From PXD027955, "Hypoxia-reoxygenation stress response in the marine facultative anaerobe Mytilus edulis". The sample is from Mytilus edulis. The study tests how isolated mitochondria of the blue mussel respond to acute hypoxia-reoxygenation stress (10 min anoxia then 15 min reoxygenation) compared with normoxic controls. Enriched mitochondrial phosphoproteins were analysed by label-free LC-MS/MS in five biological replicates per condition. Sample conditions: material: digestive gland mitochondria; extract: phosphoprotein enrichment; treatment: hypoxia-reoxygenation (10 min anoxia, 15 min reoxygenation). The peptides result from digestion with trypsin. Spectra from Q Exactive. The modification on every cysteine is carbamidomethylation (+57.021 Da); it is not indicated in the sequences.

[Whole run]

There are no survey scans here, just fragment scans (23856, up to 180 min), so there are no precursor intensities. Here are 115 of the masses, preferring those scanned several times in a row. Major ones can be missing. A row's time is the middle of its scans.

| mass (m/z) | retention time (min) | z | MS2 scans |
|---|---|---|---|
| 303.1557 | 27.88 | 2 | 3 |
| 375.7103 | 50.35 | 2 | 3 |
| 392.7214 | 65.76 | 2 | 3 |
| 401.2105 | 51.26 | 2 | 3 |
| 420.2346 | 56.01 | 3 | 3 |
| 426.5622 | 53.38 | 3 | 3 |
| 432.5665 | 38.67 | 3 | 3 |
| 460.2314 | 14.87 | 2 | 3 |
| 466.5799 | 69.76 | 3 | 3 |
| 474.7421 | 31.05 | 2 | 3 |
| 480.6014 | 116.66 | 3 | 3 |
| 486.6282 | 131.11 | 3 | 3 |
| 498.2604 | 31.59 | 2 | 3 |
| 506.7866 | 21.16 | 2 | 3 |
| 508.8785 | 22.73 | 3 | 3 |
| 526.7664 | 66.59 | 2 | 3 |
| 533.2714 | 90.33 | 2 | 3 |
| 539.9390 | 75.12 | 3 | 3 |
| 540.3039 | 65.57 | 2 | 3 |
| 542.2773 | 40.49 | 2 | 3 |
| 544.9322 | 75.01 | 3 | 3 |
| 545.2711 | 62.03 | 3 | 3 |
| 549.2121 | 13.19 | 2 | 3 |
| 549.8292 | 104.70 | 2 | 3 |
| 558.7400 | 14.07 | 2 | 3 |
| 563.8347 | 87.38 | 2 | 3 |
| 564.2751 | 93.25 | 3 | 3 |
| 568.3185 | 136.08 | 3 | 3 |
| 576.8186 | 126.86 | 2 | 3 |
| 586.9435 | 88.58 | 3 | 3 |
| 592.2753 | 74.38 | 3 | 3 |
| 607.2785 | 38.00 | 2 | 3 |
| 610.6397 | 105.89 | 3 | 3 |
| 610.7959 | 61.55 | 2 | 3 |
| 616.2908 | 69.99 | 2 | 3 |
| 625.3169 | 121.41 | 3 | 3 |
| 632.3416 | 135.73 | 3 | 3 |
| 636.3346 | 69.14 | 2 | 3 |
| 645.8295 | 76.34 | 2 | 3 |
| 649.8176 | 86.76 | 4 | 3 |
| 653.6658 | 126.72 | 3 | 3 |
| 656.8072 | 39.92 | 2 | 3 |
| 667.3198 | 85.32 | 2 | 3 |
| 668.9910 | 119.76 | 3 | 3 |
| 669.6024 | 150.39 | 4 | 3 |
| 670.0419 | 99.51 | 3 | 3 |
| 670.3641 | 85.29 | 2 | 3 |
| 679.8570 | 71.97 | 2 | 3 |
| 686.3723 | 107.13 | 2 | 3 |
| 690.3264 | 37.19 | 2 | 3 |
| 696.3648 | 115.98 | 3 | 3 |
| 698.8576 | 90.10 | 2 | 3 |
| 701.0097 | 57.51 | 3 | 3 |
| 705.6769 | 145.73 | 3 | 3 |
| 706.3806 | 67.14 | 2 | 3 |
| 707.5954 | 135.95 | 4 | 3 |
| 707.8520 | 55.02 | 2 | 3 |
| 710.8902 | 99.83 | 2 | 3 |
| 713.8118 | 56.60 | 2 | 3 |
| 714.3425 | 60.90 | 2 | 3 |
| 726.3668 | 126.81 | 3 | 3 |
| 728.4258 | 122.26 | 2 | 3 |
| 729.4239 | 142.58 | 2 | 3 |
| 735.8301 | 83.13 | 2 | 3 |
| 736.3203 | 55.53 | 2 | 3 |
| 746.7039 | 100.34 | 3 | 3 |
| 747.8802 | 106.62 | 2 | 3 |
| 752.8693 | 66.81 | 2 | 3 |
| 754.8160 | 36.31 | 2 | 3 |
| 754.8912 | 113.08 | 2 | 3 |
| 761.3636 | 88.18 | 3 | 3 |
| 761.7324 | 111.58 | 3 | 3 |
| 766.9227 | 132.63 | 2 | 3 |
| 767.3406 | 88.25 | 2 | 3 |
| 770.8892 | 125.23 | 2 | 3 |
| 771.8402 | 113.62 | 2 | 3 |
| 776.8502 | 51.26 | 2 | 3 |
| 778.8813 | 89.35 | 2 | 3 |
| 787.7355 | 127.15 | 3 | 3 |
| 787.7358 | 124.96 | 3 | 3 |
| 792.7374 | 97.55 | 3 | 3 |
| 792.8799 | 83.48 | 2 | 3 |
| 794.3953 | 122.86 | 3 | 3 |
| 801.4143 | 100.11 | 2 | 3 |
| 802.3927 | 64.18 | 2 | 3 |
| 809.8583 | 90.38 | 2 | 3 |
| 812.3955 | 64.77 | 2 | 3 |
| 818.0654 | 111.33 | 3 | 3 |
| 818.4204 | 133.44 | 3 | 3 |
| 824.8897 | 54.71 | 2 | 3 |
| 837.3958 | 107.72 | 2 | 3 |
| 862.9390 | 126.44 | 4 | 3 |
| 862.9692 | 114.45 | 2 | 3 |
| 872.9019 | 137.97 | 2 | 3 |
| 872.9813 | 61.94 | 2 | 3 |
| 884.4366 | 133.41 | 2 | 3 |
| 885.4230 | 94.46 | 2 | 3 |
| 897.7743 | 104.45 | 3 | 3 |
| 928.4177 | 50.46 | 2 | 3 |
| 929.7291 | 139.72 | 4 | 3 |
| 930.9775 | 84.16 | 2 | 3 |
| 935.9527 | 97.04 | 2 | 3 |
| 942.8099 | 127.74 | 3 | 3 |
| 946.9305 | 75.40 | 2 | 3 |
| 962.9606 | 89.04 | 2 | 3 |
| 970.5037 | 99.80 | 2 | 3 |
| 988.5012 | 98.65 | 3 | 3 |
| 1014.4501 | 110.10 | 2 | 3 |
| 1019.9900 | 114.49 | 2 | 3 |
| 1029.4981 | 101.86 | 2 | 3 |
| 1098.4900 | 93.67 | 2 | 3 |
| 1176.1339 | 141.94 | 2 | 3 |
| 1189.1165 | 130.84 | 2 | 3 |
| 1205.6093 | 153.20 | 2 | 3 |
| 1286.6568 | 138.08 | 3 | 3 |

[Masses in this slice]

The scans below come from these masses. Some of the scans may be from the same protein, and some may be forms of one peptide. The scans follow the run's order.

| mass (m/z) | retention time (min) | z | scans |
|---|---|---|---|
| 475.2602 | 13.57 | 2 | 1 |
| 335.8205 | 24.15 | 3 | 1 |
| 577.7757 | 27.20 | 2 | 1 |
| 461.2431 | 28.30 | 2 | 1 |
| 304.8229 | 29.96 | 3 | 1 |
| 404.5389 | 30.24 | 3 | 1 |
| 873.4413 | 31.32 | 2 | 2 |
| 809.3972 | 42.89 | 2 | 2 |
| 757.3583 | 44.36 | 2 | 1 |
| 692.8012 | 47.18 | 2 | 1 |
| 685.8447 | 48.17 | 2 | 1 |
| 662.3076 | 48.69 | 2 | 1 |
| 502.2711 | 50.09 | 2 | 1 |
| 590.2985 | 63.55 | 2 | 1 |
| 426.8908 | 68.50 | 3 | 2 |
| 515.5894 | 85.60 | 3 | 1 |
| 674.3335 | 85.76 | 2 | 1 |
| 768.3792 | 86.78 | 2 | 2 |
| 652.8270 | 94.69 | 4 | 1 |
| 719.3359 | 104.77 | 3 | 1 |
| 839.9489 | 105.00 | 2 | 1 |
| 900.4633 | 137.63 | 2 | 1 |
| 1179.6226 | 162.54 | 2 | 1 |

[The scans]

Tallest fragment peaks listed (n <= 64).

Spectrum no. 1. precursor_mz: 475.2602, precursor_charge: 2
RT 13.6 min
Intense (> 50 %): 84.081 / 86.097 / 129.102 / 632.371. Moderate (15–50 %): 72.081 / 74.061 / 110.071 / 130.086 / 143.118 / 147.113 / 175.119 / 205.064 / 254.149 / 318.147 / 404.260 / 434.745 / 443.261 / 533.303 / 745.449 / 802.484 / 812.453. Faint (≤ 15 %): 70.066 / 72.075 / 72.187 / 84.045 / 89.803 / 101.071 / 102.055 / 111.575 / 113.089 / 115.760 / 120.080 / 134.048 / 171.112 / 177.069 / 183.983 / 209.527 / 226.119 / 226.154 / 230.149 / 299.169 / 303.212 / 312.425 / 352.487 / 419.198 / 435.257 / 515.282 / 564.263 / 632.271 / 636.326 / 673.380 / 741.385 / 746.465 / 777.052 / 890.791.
Hits:
1. M(ox)GLVETKR, almost certain
From: AUH (MEDL_12430, A0A8S3QPT5)
Assignments: 632.371 [y5], 86.097 [imm L/I], 84.081 [imm K-NH3], 533.303 [y4], 443.261 [precursor-CH4SO^2], 205.064 [b2], 318.147 [b3], 175.119 [y1], 404.260 [y3], 74.061 [imm T], 72.081 [imm V], 254.149 [b3-CH4SO], 745.449 [y6], 802.484 [y7], 143.118 [int. GL-CO], 84.045 [imm E-H2O], 177.069 [a2], 102.055 [imm E], 303.212 [y2], 171.112 [int. GL], 230.149 [int. TK]

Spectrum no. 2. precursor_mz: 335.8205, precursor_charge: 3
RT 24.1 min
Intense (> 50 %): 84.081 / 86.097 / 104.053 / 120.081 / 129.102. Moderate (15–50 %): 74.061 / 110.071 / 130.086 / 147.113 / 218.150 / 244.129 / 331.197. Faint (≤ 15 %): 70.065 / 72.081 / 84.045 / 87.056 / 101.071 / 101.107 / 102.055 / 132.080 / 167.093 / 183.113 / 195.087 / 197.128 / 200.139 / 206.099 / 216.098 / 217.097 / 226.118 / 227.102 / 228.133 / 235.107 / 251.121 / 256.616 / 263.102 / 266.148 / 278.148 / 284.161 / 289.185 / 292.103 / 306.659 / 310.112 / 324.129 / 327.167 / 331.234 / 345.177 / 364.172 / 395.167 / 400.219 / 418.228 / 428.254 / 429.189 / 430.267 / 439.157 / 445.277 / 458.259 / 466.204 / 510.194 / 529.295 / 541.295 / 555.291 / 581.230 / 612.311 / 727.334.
Hits:
1. MFDGHEAAK, almost certain
From: AUH (MEDL_12430, A0A8S3QPT5)
Assignments: 120.081 [imm F], 84.081 [imm K-NH3], 104.053 [imm M], 129.102 [y1-H2O], 147.113 [y1], 130.086 [y1-NH3], 74.061 [y1^2], 218.150 [y2], 110.071 [imm H], 200.139 [y2-H2O], 439.157 [int. DGHE], 251.121 [a2], 727.334 [y7], 612.311 [y6], 418.228 [y4], 84.045 [imm E-H2O], 324.129 [int. GHE], 195.087 [int. GH], 306.659 [y6^2], 289.185 [y3], 310.112 [int. DGH], 278.148 [y5^2], 395.167 [int. GHEA], 235.107 [int. FD-CO], 364.172 [y7^2], 101.107 [imm K], 400.219 [y4-H2O], 102.055 [imm E], 555.291 [y5], 167.093 [int. GH-CO], 429.189 [y8-NH3^2], 263.102 [int. FD]

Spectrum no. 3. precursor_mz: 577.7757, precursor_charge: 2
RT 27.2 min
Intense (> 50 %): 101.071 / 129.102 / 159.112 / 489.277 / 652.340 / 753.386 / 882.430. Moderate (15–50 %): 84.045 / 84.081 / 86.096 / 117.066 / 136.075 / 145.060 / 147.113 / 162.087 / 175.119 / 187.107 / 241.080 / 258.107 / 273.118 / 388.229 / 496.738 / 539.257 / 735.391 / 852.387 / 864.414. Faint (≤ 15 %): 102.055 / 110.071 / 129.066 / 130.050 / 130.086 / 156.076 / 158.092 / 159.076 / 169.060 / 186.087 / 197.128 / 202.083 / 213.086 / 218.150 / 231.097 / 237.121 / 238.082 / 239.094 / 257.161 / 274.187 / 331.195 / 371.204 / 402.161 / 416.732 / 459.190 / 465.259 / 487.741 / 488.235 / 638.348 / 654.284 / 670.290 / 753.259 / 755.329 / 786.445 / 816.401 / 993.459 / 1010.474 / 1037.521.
Hits:
1. SGQETYTNVR, almost certain
From: CABIT domain-containing protein (MEDL_61815, A0A8S3V8K8)
Assignments: 882.430 [y7], 753.386 [y6], 101.071 [imm Q], 652.340 [y5], 489.277 [y4], 84.045 [imm E-H2O], 136.075 [imm Y], 175.119 [y1], 145.060 [b2], 117.066 [a2], 388.229 [y3], 496.738 [y8-H2O^2], 273.118 [b3], 258.107 [int. QE], 864.414 [y7-H2O], 186.087 [int. GQ], 102.055 [imm E], 274.187 [y2], 213.086 [int. ET-H2O], 993.459 [y8-NH3], 257.161 [y2-NH3], 231.097 [int. ET], 402.161 [b4], 158.092 [y1-NH3], 371.204 [y3-NH3]

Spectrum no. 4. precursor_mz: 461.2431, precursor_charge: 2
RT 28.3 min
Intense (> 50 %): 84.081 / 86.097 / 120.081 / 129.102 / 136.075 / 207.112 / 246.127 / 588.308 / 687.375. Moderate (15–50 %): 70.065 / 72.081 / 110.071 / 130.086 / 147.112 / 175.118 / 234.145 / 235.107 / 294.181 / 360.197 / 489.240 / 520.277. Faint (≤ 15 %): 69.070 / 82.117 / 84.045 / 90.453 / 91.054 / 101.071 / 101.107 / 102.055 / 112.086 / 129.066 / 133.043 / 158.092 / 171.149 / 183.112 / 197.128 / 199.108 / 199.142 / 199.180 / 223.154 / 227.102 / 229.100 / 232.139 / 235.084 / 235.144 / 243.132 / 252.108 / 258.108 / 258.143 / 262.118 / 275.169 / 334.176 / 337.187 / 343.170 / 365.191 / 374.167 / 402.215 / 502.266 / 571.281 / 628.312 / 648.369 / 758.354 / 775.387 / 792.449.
Hits:
1. AYVVEQGR, almost certain
From: Uncharacterized protein (MEDL_35610, A0A8S3SUQ1)
Assignments: 136.075 [imm Y], 207.112 [a2], 588.308 [y5], 687.375 [y6], 72.081 [imm V], 235.107 [b2], 489.240 [y4], 360.197 [y3], 175.118 [y1], 84.045 [imm E-H2O], 171.149 [int. VV-CO], 102.055 [imm E], 158.092 [y1-NH3], 199.142 [int. VV], 101.071 [imm Q], 232.139 [y2], 334.176 [b3], 258.108 [int. EQ], 112.086 [imm R-NH3], 343.170 [y3-NH3], 571.281 [y5-NH3]

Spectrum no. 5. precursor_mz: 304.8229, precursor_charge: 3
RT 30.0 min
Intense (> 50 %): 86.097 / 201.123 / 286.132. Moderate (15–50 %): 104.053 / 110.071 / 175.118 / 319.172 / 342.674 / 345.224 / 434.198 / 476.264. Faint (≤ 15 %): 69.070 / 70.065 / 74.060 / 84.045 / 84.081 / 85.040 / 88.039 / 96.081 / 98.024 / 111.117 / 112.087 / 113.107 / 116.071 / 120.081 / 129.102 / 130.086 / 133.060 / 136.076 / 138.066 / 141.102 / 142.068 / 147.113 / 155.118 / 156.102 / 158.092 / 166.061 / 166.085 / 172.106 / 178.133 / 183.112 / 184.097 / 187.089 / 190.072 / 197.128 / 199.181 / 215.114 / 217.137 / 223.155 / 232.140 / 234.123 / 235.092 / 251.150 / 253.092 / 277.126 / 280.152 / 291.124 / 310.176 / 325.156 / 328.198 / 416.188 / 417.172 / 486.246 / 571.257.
Hits:
1. DIIHDSGR, almost certain
From: Large ribosomal subunit protein uL2 (MEDL_49467, A0A8S3TTY1)
Assignments: 286.132 [y5^2], 86.097 [imm L/I], 201.123 [a2], 434.198 [y4], 110.071 [imm H], 319.172 [y3], 175.118 [y1], 342.674 [y6^2], 88.039 [a1], 251.150 [int. IH], 571.257 [y5], 232.140 [y2], 215.114 [y2-NH3], 253.092 [int. HD], 158.092 [y1-NH3], 223.155 [int. IH-CO], 277.126 [y5-H2O^2], 112.087 [imm R-NH3], 417.172 [y4-NH3], 416.188 [y4-H2O]

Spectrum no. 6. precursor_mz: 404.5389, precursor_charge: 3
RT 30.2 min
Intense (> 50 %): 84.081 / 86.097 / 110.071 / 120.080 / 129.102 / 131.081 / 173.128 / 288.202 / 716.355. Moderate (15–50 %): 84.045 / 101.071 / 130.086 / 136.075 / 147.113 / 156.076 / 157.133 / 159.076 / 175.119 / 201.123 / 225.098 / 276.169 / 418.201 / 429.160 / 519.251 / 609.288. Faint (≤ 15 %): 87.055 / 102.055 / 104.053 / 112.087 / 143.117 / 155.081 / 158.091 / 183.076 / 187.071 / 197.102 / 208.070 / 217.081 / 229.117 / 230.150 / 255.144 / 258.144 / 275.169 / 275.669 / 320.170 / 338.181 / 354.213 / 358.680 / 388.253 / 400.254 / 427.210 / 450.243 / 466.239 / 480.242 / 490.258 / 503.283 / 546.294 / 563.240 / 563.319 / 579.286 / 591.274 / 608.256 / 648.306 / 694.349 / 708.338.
Hits:
1. SAISHPESDIR, almost certain
From: CABIT domain-containing protein (MEDL_61815, A0A8S3V8K8)
Assignments: 86.097 [imm L/I], 288.202 [y2], 716.355 [y6], 110.071 [imm H], 173.128 [int. IS-CO], 131.081 [a2], 175.119 [y1], 225.098 [int. SH], 519.251 [b10^2], 201.123 [int. IS], 84.045 [imm E-H2O], 159.076 [b2], 418.201 [y7-H2O^2], 429.160 [int. PESD], 102.055 [imm E], 338.181 [int. ISH], 320.170 [int. ISH-H2O], 229.117 [int. DI], 217.081 [int. ES], 197.102 [int. SH-CO], 158.091 [y1-NH3], 427.210 [y7^2], 490.258 [y4], 358.680 [y6^2], 112.087 [imm R-NH3]

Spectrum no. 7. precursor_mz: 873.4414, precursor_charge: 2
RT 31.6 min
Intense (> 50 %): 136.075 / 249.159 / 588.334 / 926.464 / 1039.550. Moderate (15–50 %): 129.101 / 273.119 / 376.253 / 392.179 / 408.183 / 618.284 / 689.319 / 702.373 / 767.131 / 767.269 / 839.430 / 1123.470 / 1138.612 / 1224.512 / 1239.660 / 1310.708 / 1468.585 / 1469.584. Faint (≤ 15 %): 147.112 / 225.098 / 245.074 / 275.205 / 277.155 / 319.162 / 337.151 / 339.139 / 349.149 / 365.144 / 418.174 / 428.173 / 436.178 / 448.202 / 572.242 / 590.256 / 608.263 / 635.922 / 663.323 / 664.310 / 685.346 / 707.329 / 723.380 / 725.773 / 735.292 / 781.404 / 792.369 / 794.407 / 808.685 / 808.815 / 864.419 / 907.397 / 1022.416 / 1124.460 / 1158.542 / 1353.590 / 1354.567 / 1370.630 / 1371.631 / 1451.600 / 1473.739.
Hits:
1. ASGGYATVISHNPDTKK, almost certain
From: Large ribosomal subunit protein uL2 (MEDL_49467, A0A8S3TTY1)
Assignments: 136.075 [imm Y], 926.464 [y8], 1039.550 [y9], 588.334 [y5], 1239.660 [y11], 839.430 [y7], 1310.708 [y12], 702.373 [y6], 689.319 [b8-H2O], 1138.612 [y10], 129.101 [y1-H2O], 408.183 [a5], 376.253 [y3], 273.119 [b4], 349.149 [int. GGYA], 1158.542 [b12], 590.256 [b7-H2O], 147.112 [y1], 1371.631 [b14 isotope], 1370.630 [b14], 864.419 [precursor-H2O^2], 794.407 [y15^2], 1353.590 [b14-NH3], 365.144 [int. SGGY], 418.174 [b5-H2O], 225.098 [int. SH], 1473.739 [y13], 339.139 [int. SHN], 707.329 [b8], 436.178 [b5], 608.263 [b7], 428.173 [int. NPDT], 275.205 [y2], 685.346 [y6-NH3]

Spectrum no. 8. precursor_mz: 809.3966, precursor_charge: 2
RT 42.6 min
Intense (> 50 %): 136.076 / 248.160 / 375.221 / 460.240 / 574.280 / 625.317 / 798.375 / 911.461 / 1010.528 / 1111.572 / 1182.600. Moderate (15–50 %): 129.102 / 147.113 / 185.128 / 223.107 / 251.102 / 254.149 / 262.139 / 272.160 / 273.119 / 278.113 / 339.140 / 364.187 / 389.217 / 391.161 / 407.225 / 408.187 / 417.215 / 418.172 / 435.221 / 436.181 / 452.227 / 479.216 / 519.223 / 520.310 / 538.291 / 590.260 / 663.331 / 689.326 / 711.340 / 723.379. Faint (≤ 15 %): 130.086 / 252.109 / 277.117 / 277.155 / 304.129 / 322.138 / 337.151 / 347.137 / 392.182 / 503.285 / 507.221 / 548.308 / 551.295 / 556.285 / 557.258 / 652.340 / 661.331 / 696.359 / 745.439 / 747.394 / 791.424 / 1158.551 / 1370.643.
Against scan 7, the neutral mass is about 128.09 Da lighter. Recurring here: that scan's b4, b5, b12, b14 and y1. Moved by the same mass: scan 7's y3 to 248.160 (y2 here), y5 to 460.240 (y4 here), y6 to 574.280 (y5 here), y7 to 711.340 (y6 here), y8 to 798.375 (y7 here).
Hits:
1. ASGGYATVISHNPDTK, almost certain
From: Large ribosomal subunit protein uL2 (MEDL_49467, A0A8S3TTY1)
Assignments: 911.461 [y8], 1111.572 [y10], 798.375 [y7], 574.280 [y5], 1182.600 [y11], 1010.528 [y9], 248.160 [y2], 460.240 [y4], 136.076 [imm Y], 272.160 [int. ATV], 408.187 [a5], 435.221 [int. YATV], 711.340 [y6], 129.102 [y1-H2O], 147.113 [y1], 436.181 [b5], 254.149 [int. ATV-H2O], 273.119 [b4], 590.260 [b7-H2O], 418.172 [b5-H2O], 452.227 [int. ISHN], 339.140 [int. SHN], 278.113 [int. GGY], 689.326 [b8-H2O], 557.258 [y5-NH3], 556.285 [y10^2], 1158.551 [b12], 130.086 [y1-NH3], 252.109 [int. HN], 1370.643 [b14], 507.221 [b6]

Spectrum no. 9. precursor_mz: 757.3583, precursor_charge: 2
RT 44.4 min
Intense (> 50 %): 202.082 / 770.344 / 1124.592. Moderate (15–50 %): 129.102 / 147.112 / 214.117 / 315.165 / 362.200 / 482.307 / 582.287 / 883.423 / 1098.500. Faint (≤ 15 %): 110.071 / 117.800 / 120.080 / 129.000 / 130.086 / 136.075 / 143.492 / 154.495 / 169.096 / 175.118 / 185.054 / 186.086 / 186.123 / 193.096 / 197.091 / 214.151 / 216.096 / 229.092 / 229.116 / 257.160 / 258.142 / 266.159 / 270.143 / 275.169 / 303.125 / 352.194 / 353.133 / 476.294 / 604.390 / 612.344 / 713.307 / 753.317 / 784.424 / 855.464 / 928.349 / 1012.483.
Hits: none found

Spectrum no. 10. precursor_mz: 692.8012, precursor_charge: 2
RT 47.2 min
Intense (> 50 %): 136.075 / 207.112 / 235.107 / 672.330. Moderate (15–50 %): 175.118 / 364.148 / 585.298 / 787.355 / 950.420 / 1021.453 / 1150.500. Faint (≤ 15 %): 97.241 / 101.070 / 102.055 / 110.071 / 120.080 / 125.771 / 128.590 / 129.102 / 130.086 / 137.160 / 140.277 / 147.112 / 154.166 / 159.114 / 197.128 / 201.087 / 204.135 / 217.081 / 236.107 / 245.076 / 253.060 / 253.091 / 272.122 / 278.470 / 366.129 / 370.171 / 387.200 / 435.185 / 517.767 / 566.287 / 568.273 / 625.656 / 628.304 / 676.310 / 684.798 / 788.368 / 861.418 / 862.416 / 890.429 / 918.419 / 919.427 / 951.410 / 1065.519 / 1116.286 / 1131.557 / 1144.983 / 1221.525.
Hits:
1. YAEAYDSPTPDR, almost certain
From: NOX2 (MEDL_15951, A0A8S3R2D1)
Assignments: 136.075 [imm Y], 672.330 [y6], 207.112 [a2], 235.107 [b2], 950.420 [y8], 787.355 [y7], 585.298 [y5], 1021.453 [y9], 175.118 [y1], 1150.500 [y10], 364.148 [b3], 201.087 [int. AE], 435.185 [b4], 272.122 [int. AEA], 1221.525 [y11], 387.200 [y3], 370.171 [y3-NH3], 102.055 [imm E], 366.129 [int. YDS], 568.273 [y5-NH3]

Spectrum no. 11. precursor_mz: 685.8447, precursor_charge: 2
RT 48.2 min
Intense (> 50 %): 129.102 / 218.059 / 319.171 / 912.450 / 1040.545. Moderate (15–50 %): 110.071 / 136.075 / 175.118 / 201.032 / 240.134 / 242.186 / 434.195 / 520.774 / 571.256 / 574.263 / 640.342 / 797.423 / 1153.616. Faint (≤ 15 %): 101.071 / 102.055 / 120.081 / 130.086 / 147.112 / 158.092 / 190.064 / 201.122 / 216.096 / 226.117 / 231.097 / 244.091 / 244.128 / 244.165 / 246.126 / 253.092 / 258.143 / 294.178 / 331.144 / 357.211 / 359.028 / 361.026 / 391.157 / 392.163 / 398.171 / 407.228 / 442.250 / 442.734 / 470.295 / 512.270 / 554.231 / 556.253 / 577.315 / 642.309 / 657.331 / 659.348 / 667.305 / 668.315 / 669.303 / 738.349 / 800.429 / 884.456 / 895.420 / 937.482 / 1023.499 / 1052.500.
Compared with scan 5, the neutral mass is about 458.23 Da heavier. The peaks in common include scan 5's y1, y3, y4 and y5.
Hits:
1. GCIKDIIHDSGR, almost certain
From: Large ribosomal subunit protein uL2 (MEDL_49467, A0A8S3TTY1)
Assignments: 912.450 [y8], 218.059 [b2], 319.171 [y3], 1040.545 [y9], 797.423 [y7], 571.256 [y5], 574.263 [b5], 175.118 [y1], 110.071 [imm H], 434.195 [y4], 520.774 [y9^2], 1153.616 [y10], 242.186 [int. IK], 331.144 [b3], 357.211 [int. IKD], 190.064 [a2], 577.315 [y10^2], 895.420 [y8-NH3], 937.482 [b8], 158.092 [y1-NH3], 244.128 [int. KD], 253.092 [int. HD], 554.231 [y5-NH3], 556.253 [b5-H2O], 470.295 [int. IKDI], 800.429 [b7], 657.331 [y11^2], 667.305 [y6-NH3]

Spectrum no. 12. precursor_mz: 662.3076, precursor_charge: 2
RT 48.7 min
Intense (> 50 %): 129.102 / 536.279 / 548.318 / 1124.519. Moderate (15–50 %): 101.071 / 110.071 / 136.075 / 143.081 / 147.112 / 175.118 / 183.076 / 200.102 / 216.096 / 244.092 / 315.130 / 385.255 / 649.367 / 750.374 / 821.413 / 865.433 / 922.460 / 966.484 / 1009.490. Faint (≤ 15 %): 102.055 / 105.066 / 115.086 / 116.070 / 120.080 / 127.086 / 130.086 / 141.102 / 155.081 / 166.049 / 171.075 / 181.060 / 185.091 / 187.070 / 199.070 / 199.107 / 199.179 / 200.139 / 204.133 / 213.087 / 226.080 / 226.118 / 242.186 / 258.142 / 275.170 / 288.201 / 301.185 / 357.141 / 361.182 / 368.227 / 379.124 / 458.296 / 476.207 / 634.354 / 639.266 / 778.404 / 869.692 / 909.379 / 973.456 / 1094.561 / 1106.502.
Hits:
1. AQDSTASDYPLR, highly likely
From: Protein PRRC1-A,Protein PRRC1,Protein PRRC1-B (MEDL_23153, A0A8S3RLD5)
Assignments: 1124.519 [y10], 548.318 [y4], 750.374 [y6], 1009.490 [y9], 821.413 [y7], 175.118 [y1], 200.102 [b2], 183.076 [b2-NH3], 922.460 [y8], 136.075 [imm Y], 101.071 [imm Q], 385.255 [y3], 244.092 [int. QD], 315.130 [b3], 216.096 [int. QD-CO], 368.227 [y3-NH3], 1106.502 [y10-H2O], 288.201 [y2]

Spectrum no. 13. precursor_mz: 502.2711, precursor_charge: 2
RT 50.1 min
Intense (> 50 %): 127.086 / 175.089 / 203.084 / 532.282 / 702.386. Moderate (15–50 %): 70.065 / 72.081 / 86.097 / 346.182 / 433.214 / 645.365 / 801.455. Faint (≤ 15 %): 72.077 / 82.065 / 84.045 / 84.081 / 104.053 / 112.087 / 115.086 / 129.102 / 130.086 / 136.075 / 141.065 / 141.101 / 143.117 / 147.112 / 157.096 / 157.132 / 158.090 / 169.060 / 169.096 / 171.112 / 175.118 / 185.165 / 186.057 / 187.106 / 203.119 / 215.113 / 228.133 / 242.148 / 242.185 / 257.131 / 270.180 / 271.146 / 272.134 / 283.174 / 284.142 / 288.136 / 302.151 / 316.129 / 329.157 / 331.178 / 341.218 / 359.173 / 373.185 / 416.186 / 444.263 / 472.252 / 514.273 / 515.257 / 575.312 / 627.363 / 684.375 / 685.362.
Hits:
1. AMVGIVSGGGR, almost certain
From: Large ribosomal subunit protein uL2 (MEDL_49467, A0A8S3TTY1)
Assignments: 702.386 [y8], 532.282 [y6], 203.084 [b2], 175.089 [a2], 433.214 [y5], 801.455 [y9], 86.097 [imm L/I], 72.081 [imm V], 645.365 [y7], 346.182 [y4], 270.180 [int. VGI], 359.173 [b4], 175.118 [y1], 104.053 [imm M], 129.102 [int. VG-CO], 158.090 [y1-NH3], 329.157 [y4-NH3], 169.096 [int. VS-H2O], 416.186 [y5-NH3], 143.117 [int. GI-CO], 444.263 [a5], 288.136 [int. MVG], 302.151 [b3], 171.112 [int. GI], 515.257 [y6-NH3], 157.096 [int. VG], 685.362 [y8-NH3], 272.134 [y3-NH3], 684.375 [y8-H2O], 215.113 [y2-NH3], 331.178 [a4], 112.087 [imm R-NH3], 284.142 [b3-H2O], 514.273 [y6-H2O], 472.252 [b5], 187.106 [int. VS]

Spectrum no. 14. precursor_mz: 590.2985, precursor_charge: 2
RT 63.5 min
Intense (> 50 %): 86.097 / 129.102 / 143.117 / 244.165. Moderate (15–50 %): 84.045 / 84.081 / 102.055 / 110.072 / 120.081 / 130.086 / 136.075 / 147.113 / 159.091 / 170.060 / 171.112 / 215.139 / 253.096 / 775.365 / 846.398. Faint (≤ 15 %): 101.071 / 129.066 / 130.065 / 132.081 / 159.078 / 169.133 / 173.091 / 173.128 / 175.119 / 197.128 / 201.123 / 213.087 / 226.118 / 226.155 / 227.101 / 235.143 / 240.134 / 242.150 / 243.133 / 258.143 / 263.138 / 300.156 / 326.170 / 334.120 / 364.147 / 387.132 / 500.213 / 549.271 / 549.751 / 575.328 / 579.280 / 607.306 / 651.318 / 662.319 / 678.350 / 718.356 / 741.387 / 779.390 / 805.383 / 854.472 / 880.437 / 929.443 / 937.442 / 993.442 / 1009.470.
Hits:
1. GLETTATFDPK, almost certain
From: a variant or close relative of Acyl-coenzyme A oxidase (MEDL_63927, A0A8S3V3H2)
Assignments: 86.097 [imm L/I], 244.165 [y2], 143.117 [a2], 129.102 [y1-H2O], 84.081 [imm K-NH3], 147.113 [y1], 102.055 [imm E], 171.112 [b2], 84.045 [imm E-H2O], 120.081 [imm F], 130.086 [y1-NH3], 779.390 [y7], 226.155 [y2-H2O], 880.437 [y8], 678.350 [y6], 607.306 [y5], 1009.470 [y9], 300.156 [b3], 364.147 [int. TFD]

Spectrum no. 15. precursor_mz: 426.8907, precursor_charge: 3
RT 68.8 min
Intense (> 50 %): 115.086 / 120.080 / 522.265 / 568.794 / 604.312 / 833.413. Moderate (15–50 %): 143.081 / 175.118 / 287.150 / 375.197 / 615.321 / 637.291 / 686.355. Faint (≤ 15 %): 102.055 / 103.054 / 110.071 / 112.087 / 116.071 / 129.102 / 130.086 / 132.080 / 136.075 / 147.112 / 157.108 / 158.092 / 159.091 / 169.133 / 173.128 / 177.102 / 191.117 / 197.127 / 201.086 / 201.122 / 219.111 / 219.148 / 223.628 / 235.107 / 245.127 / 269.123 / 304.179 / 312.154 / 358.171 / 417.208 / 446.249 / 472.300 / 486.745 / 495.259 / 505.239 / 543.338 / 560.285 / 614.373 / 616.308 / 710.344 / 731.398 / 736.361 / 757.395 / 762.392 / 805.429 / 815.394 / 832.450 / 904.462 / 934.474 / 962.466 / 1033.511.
Hits:
1. AAFRPVDFAER, almost certain
From: Large ribosomal subunit protein uL2 (MEDL_49467, A0A8S3TTY1)
Assignments: 120.080 [imm F], 115.086 [a2], 833.413 [y7], 568.794 [y9^2], 522.265 [y4], 604.312 [y10^2], 175.118 [y1], 375.197 [y3], 143.081 [b2], 637.291 [y5], 757.395 [b7], 169.133 [int. PV-CO], 191.117 [int. AF-CO], 312.154 [int. PVD], 495.259 [y8^2], 158.092 [y1-NH3], 112.087 [imm R-NH3], 446.249 [b4], 417.208 [y7^2], 486.745 [y8-NH3^2], 815.394 [y7-H2O], 102.055 [imm E], 219.111 [int. AF], 358.171 [y3-NH3], 904.462 [b8], 201.086 [int. AE], 157.108 [y1-H2O], 505.239 [y4-NH3], 197.127 [int. PV], 736.361 [y6], 560.285 [y9-NH3^2], 223.628 [b4^2]

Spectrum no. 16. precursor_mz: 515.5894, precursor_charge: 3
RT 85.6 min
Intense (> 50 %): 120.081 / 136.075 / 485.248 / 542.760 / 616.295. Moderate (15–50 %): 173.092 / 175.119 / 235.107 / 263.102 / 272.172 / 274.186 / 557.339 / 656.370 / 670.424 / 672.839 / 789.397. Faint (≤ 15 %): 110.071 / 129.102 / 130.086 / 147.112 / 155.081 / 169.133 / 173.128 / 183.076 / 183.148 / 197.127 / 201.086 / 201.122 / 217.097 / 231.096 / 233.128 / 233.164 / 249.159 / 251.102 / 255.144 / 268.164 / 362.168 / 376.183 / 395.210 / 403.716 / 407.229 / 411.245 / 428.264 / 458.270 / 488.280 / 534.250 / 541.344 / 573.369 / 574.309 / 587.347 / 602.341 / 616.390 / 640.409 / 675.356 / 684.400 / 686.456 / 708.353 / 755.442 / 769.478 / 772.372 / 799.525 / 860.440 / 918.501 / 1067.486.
Hits:
1. EALFDYNTYRPR, almost certain
From: NAD(P)(+)--arginine ADP-ribosyltransferase (MEDL_27257, A0A8S3S2W2)
Assignments: 485.248 [y7^2], 120.081 [imm F], 616.295 [y9^2], 542.760 [y8^2], 136.075 [imm Y], 175.119 [y1], 672.839 [y10^2], 173.092 [a2], 263.102 [int. FD], 272.172 [y2], 789.397 [y6-NH3], 235.107 [int. FD-CO], 675.356 [y5-NH3], 201.086 [b2], 403.716 [y6^2], 183.076 [b2-H2O], 574.309 [y4-NH3], 255.144 [y2-NH3], 708.353 [y11^2], 376.183 [int. LFD], 1067.486 [y8-NH3], 411.245 [y3-NH3], 534.250 [y8-NH3^2]

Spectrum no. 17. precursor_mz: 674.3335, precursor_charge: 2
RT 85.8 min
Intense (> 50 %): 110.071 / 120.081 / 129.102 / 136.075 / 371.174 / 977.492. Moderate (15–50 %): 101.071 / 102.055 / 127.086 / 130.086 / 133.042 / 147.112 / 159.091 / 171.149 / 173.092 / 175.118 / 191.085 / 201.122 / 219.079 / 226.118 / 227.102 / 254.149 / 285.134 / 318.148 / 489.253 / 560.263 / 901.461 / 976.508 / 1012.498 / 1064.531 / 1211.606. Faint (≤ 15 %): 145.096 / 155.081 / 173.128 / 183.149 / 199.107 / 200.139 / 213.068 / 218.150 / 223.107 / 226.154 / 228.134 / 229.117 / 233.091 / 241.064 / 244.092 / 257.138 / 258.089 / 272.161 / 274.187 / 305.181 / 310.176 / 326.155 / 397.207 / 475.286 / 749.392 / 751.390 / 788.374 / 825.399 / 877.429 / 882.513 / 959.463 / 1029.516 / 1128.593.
Hits:
1. CPIPEFEGISAK, almost certain
From: NOX2 (MEDL_15951, A0A8S3R2D1)
Assignments: 977.492 [y9], 129.102 [y1-H2O], 371.174 [b3], 120.081 [imm F], 147.112 [y1], 130.086 [y1-NH3], 201.122 [y2-NH3], 254.149 [int. ISA-H2O], 489.253 [y9^2], 102.055 [imm E], 133.042 [a1], 751.390 [y7], 272.161 [int. ISA], 200.139 [y2-H2O], 475.286 [y5], 305.181 [y3], 258.089 [b2], 218.150 [y2]

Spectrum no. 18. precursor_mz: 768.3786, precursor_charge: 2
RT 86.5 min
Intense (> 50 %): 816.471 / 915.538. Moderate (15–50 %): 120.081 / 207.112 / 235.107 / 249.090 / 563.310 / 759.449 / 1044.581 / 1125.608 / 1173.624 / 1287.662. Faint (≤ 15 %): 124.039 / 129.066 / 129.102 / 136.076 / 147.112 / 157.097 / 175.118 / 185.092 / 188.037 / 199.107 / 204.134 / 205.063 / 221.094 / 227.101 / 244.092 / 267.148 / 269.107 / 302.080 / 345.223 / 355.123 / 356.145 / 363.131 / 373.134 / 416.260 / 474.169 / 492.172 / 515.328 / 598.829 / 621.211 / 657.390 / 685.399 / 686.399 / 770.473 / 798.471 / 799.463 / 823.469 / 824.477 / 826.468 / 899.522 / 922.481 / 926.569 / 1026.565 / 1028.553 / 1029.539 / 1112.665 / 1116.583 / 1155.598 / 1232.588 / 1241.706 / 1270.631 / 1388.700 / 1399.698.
Hits:
1. M(ox)TNEEVGPFVAGLR, almost certain
From: AUH (MEDL_12430, A0A8S3QPT5)
Assignments: 816.471 [y8], 915.538 [y9], 1044.581 [y10], 759.449 [y7], 1173.624 [y11], 249.090 [b2], 1287.662 [y12], 120.081 [imm F], 416.260 [y4], 345.223 [y3], 175.118 [y1], 129.102 [int. VG-CO], 492.172 [b4], 221.094 [a2], 244.092 [int. NE], 621.211 [b5], 157.097 [int. VG], 1388.700 [y13], 129.066 [int. AG], 355.123 [int. NEE-H2O], 515.328 [y5], 363.131 [b3], 185.092 [b2-CH4SO], 373.134 [int. NEE], 1026.565 [y10-H2O], 474.169 [b4-H2O], 1270.631 [y12-NH3]

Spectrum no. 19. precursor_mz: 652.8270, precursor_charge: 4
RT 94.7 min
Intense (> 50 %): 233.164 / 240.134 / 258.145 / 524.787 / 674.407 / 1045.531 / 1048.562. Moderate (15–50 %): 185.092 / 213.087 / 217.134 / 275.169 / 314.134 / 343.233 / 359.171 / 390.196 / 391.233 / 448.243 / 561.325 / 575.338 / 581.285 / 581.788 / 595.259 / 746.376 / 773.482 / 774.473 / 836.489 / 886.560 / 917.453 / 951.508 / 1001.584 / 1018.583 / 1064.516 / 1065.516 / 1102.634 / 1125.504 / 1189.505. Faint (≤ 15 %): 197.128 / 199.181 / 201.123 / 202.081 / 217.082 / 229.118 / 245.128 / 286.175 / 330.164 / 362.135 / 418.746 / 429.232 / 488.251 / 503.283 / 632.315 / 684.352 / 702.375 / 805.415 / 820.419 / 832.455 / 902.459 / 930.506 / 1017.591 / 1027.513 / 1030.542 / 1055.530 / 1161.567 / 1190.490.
Hits: unidentified

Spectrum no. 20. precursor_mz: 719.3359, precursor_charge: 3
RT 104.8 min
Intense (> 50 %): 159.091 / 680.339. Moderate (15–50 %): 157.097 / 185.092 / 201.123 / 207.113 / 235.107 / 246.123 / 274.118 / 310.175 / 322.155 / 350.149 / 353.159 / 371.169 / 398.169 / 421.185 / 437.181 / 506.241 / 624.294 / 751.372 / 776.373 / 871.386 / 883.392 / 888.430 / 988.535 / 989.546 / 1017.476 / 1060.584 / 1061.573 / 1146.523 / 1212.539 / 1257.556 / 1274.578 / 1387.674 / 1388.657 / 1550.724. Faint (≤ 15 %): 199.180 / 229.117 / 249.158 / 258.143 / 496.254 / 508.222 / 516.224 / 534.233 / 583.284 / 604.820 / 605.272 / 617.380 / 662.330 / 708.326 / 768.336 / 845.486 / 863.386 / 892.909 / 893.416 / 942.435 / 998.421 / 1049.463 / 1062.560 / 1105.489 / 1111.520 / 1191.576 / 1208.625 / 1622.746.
Hits: unassigned

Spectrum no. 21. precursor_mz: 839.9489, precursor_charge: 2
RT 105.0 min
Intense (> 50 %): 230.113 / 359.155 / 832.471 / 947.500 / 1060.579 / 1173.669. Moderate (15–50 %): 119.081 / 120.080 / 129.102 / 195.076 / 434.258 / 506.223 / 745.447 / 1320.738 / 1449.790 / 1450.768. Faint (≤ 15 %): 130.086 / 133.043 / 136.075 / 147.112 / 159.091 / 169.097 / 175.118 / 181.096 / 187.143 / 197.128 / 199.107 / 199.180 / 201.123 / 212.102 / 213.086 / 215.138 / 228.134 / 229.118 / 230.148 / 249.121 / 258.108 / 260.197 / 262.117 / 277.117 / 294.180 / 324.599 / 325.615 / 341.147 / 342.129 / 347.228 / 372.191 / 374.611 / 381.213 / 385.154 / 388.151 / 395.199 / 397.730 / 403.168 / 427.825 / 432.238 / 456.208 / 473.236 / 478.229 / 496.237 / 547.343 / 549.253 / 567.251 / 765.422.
Hits:
1. TQEFILDSPTLSSIK, almost certain
From: Acyl-coenzyme A oxidase (MEDL_63927, A0A8S3V3H2)
Assignments: 230.113 [b2], 1060.579 [y10], 947.500 [y9], 359.155 [b3], 1173.669 [y11], 832.471 [y8], 1320.738 [y12], 120.080 [imm F], 745.447 [y7], 434.258 [y4], 506.223 [b4], 1449.790 [y13], 129.102 [y1-H2O], 277.117 [int. EF], 347.228 [y3], 213.086 [b2-NH3], 215.138 [int. TL], 249.121 [int. EF-CO], 258.108 [int. QE], 130.086 [y1-NH3], 260.197 [y2], 197.128 [int. TL-H2O], 342.129 [b3-NH3], 147.112 [y1], 547.343 [y5], 229.118 [int. LD], 478.229 [a4], 187.143 [int. TL-CO], 341.147 [b3-H2O], 212.102 [b2-H2O], 199.107 [int. PT], 201.123 [int. LS], 181.096 [int. PT-H2O]

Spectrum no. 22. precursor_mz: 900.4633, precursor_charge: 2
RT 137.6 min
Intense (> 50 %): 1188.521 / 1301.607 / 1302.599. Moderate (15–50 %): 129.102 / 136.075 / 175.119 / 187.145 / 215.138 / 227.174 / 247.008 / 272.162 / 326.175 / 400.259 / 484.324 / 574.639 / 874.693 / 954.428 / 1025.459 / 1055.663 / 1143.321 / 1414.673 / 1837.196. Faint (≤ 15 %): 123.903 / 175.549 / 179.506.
Hits:
1. TLGLLLYADSESDVFR at M+1, almost certain
From: Uncharacterized protein (MEDL_35610, A0A8S3SUQ1)
Assignments: 1188.521 [y10], 1301.607 [y11], 1414.673 [y12], 215.138 [b2], 954.428 [y8], 136.075 [imm Y], 227.174 [int. LL], 272.162 [b3], 1025.459 [y9], 175.119 [y1], 187.145 [a2]

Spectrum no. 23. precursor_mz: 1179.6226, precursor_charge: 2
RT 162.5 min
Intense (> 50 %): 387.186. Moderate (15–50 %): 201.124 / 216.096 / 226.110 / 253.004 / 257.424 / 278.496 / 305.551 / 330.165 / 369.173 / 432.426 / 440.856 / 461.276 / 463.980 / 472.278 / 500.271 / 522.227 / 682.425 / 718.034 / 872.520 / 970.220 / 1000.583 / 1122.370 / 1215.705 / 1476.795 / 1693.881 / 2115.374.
Hits:
1. DITGLFSFFDTLQNALLTNVK at M+1, highly likely
From: Uncharacterized protein (MEDL_35610, A0A8S3SUQ1)
Assignments: 387.186 [b4], 1000.583 [y9], 472.278 [a5], 1693.881 [y15-NH3], 872.520 [y8], 369.173 [b4-H2O], 1476.795 [y13], 201.124 [a2], 461.276 [y4], 330.165 [b3], 500.271 [b5], 216.096 [int. TN]

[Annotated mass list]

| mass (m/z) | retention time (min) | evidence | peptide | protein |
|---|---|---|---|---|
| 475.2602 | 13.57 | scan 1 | M(ox)GLVETKR | AUH (A0A8S3QPT5) |
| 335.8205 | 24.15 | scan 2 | MFDGHEAAK | AUH (A0A8S3QPT5) |
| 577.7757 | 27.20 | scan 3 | SGQETYTNVR | CABIT domain-containing protein (A0A8S3V8K8) |
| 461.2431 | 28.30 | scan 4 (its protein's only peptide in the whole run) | AYVVEQGR | Uncharacterized protein (A0A8S3SUQ1) (rests on one peptide) |
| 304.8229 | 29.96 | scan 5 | DIIHDSGR | Large ribosomal subunit protein uL2 (A0A8S3TTY1) |
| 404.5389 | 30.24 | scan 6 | SAISHPESDIR | CABIT domain-containing protein (A0A8S3V8K8) |
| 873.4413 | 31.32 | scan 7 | ASGGYATVISHNPDTKK | Large ribosomal subunit protein uL2 (A0A8S3TTY1) |
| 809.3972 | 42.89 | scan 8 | ASGGYATVISHNPDTK | Large ribosomal subunit protein uL2 (A0A8S3TTY1) |
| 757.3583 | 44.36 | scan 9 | no label | - |
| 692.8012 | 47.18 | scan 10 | YAEAYDSPTPDR | NOX2 (A0A8S3R2D1) |
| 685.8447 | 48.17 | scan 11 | GCIKDIIHDSGR | Large ribosomal subunit protein uL2 (A0A8S3TTY1) |
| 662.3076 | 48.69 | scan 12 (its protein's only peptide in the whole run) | AQDSTASDYPLR | Protein PRRC1-A,Protein PRRC1,Protein PRRC1-B (A0A8S3RLD5) (rests on one peptide) |
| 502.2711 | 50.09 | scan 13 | AMVGIVSGGGR | Large ribosomal subunit protein uL2 (A0A8S3TTY1) |
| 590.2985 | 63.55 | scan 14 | GLETTATFDPK | a variant or close relative of Acyl-coenzyme A oxidase (A0A8S3V3H2) |
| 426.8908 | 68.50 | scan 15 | AAFRPVDFAER | Large ribosomal subunit protein uL2 (A0A8S3TTY1) |
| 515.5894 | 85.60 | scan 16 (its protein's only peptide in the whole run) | EALFDYNTYRPR | NAD(P)(+)--arginine ADP-ribosyltransferase (A0A8S3S2W2) (rests on one peptide) |
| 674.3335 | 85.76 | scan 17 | CPIPEFEGISAK | NOX2 (A0A8S3R2D1) |
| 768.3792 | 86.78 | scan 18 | M(ox)TNEEVGPFVAGLR | AUH (A0A8S3QPT5) |
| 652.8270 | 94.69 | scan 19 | no label | - |
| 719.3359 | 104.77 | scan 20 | no label | - |
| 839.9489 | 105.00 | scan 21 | TQEFILDSPTLSSIK | Acyl-coenzyme A oxidase (A0A8S3V3H2) |
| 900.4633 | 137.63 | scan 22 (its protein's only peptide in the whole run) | TLGLLLYADSESDVFR at M+1 | Uncharacterized protein (A0A8S3SUQ1) (rests on one peptide) |
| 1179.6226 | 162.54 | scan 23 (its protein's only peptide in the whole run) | DITGLFSFFDTLQNALLTNVK at M+1 | Uncharacterized protein (A0A8S3SUQ1) (rests on one peptide) |

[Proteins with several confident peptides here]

- Scans 1, 2 and 18: 3 peptides of AUH (MEDL_12430, A0A8S3QPT5). These scans cover residues 189-202, 245-252 and 282-290 of its 362 residues.
- Scans 3 and 6: 2 peptides of CABIT domain-containing protein (MEDL_61815, A0A8S3V8K8). These scans cover residues 146-155 and 481-491 of its 557 residues.
- Scans 4, 22 and 23: 3 peptides of Uncharacterized protein (MEDL_35610, A0A8S3SUQ1). These scans cover residues 323-338, 471-491 and 524-531 of its 578 residues.
- Scans 5, 7, 8, 11, 13 and 15: 6 peptides of Large ribosomal subunit protein uL2 (MEDL_49467, A0A8S3TTY1). These scans cover residues 52-62, 68-79, 154-170 and 189-199 of its 285 residues.
- Scans 10 and 17: 2 peptides of NOX2 (MEDL_15951, A0A8S3R2D1). These scans cover residues 126-137 and 260-271 of its 562 residues.
- Scans 14 and 21: 2 peptides of Acyl-coenzyme A oxidase (MEDL_63927, A0A8S3V3H2) or of its close relatives.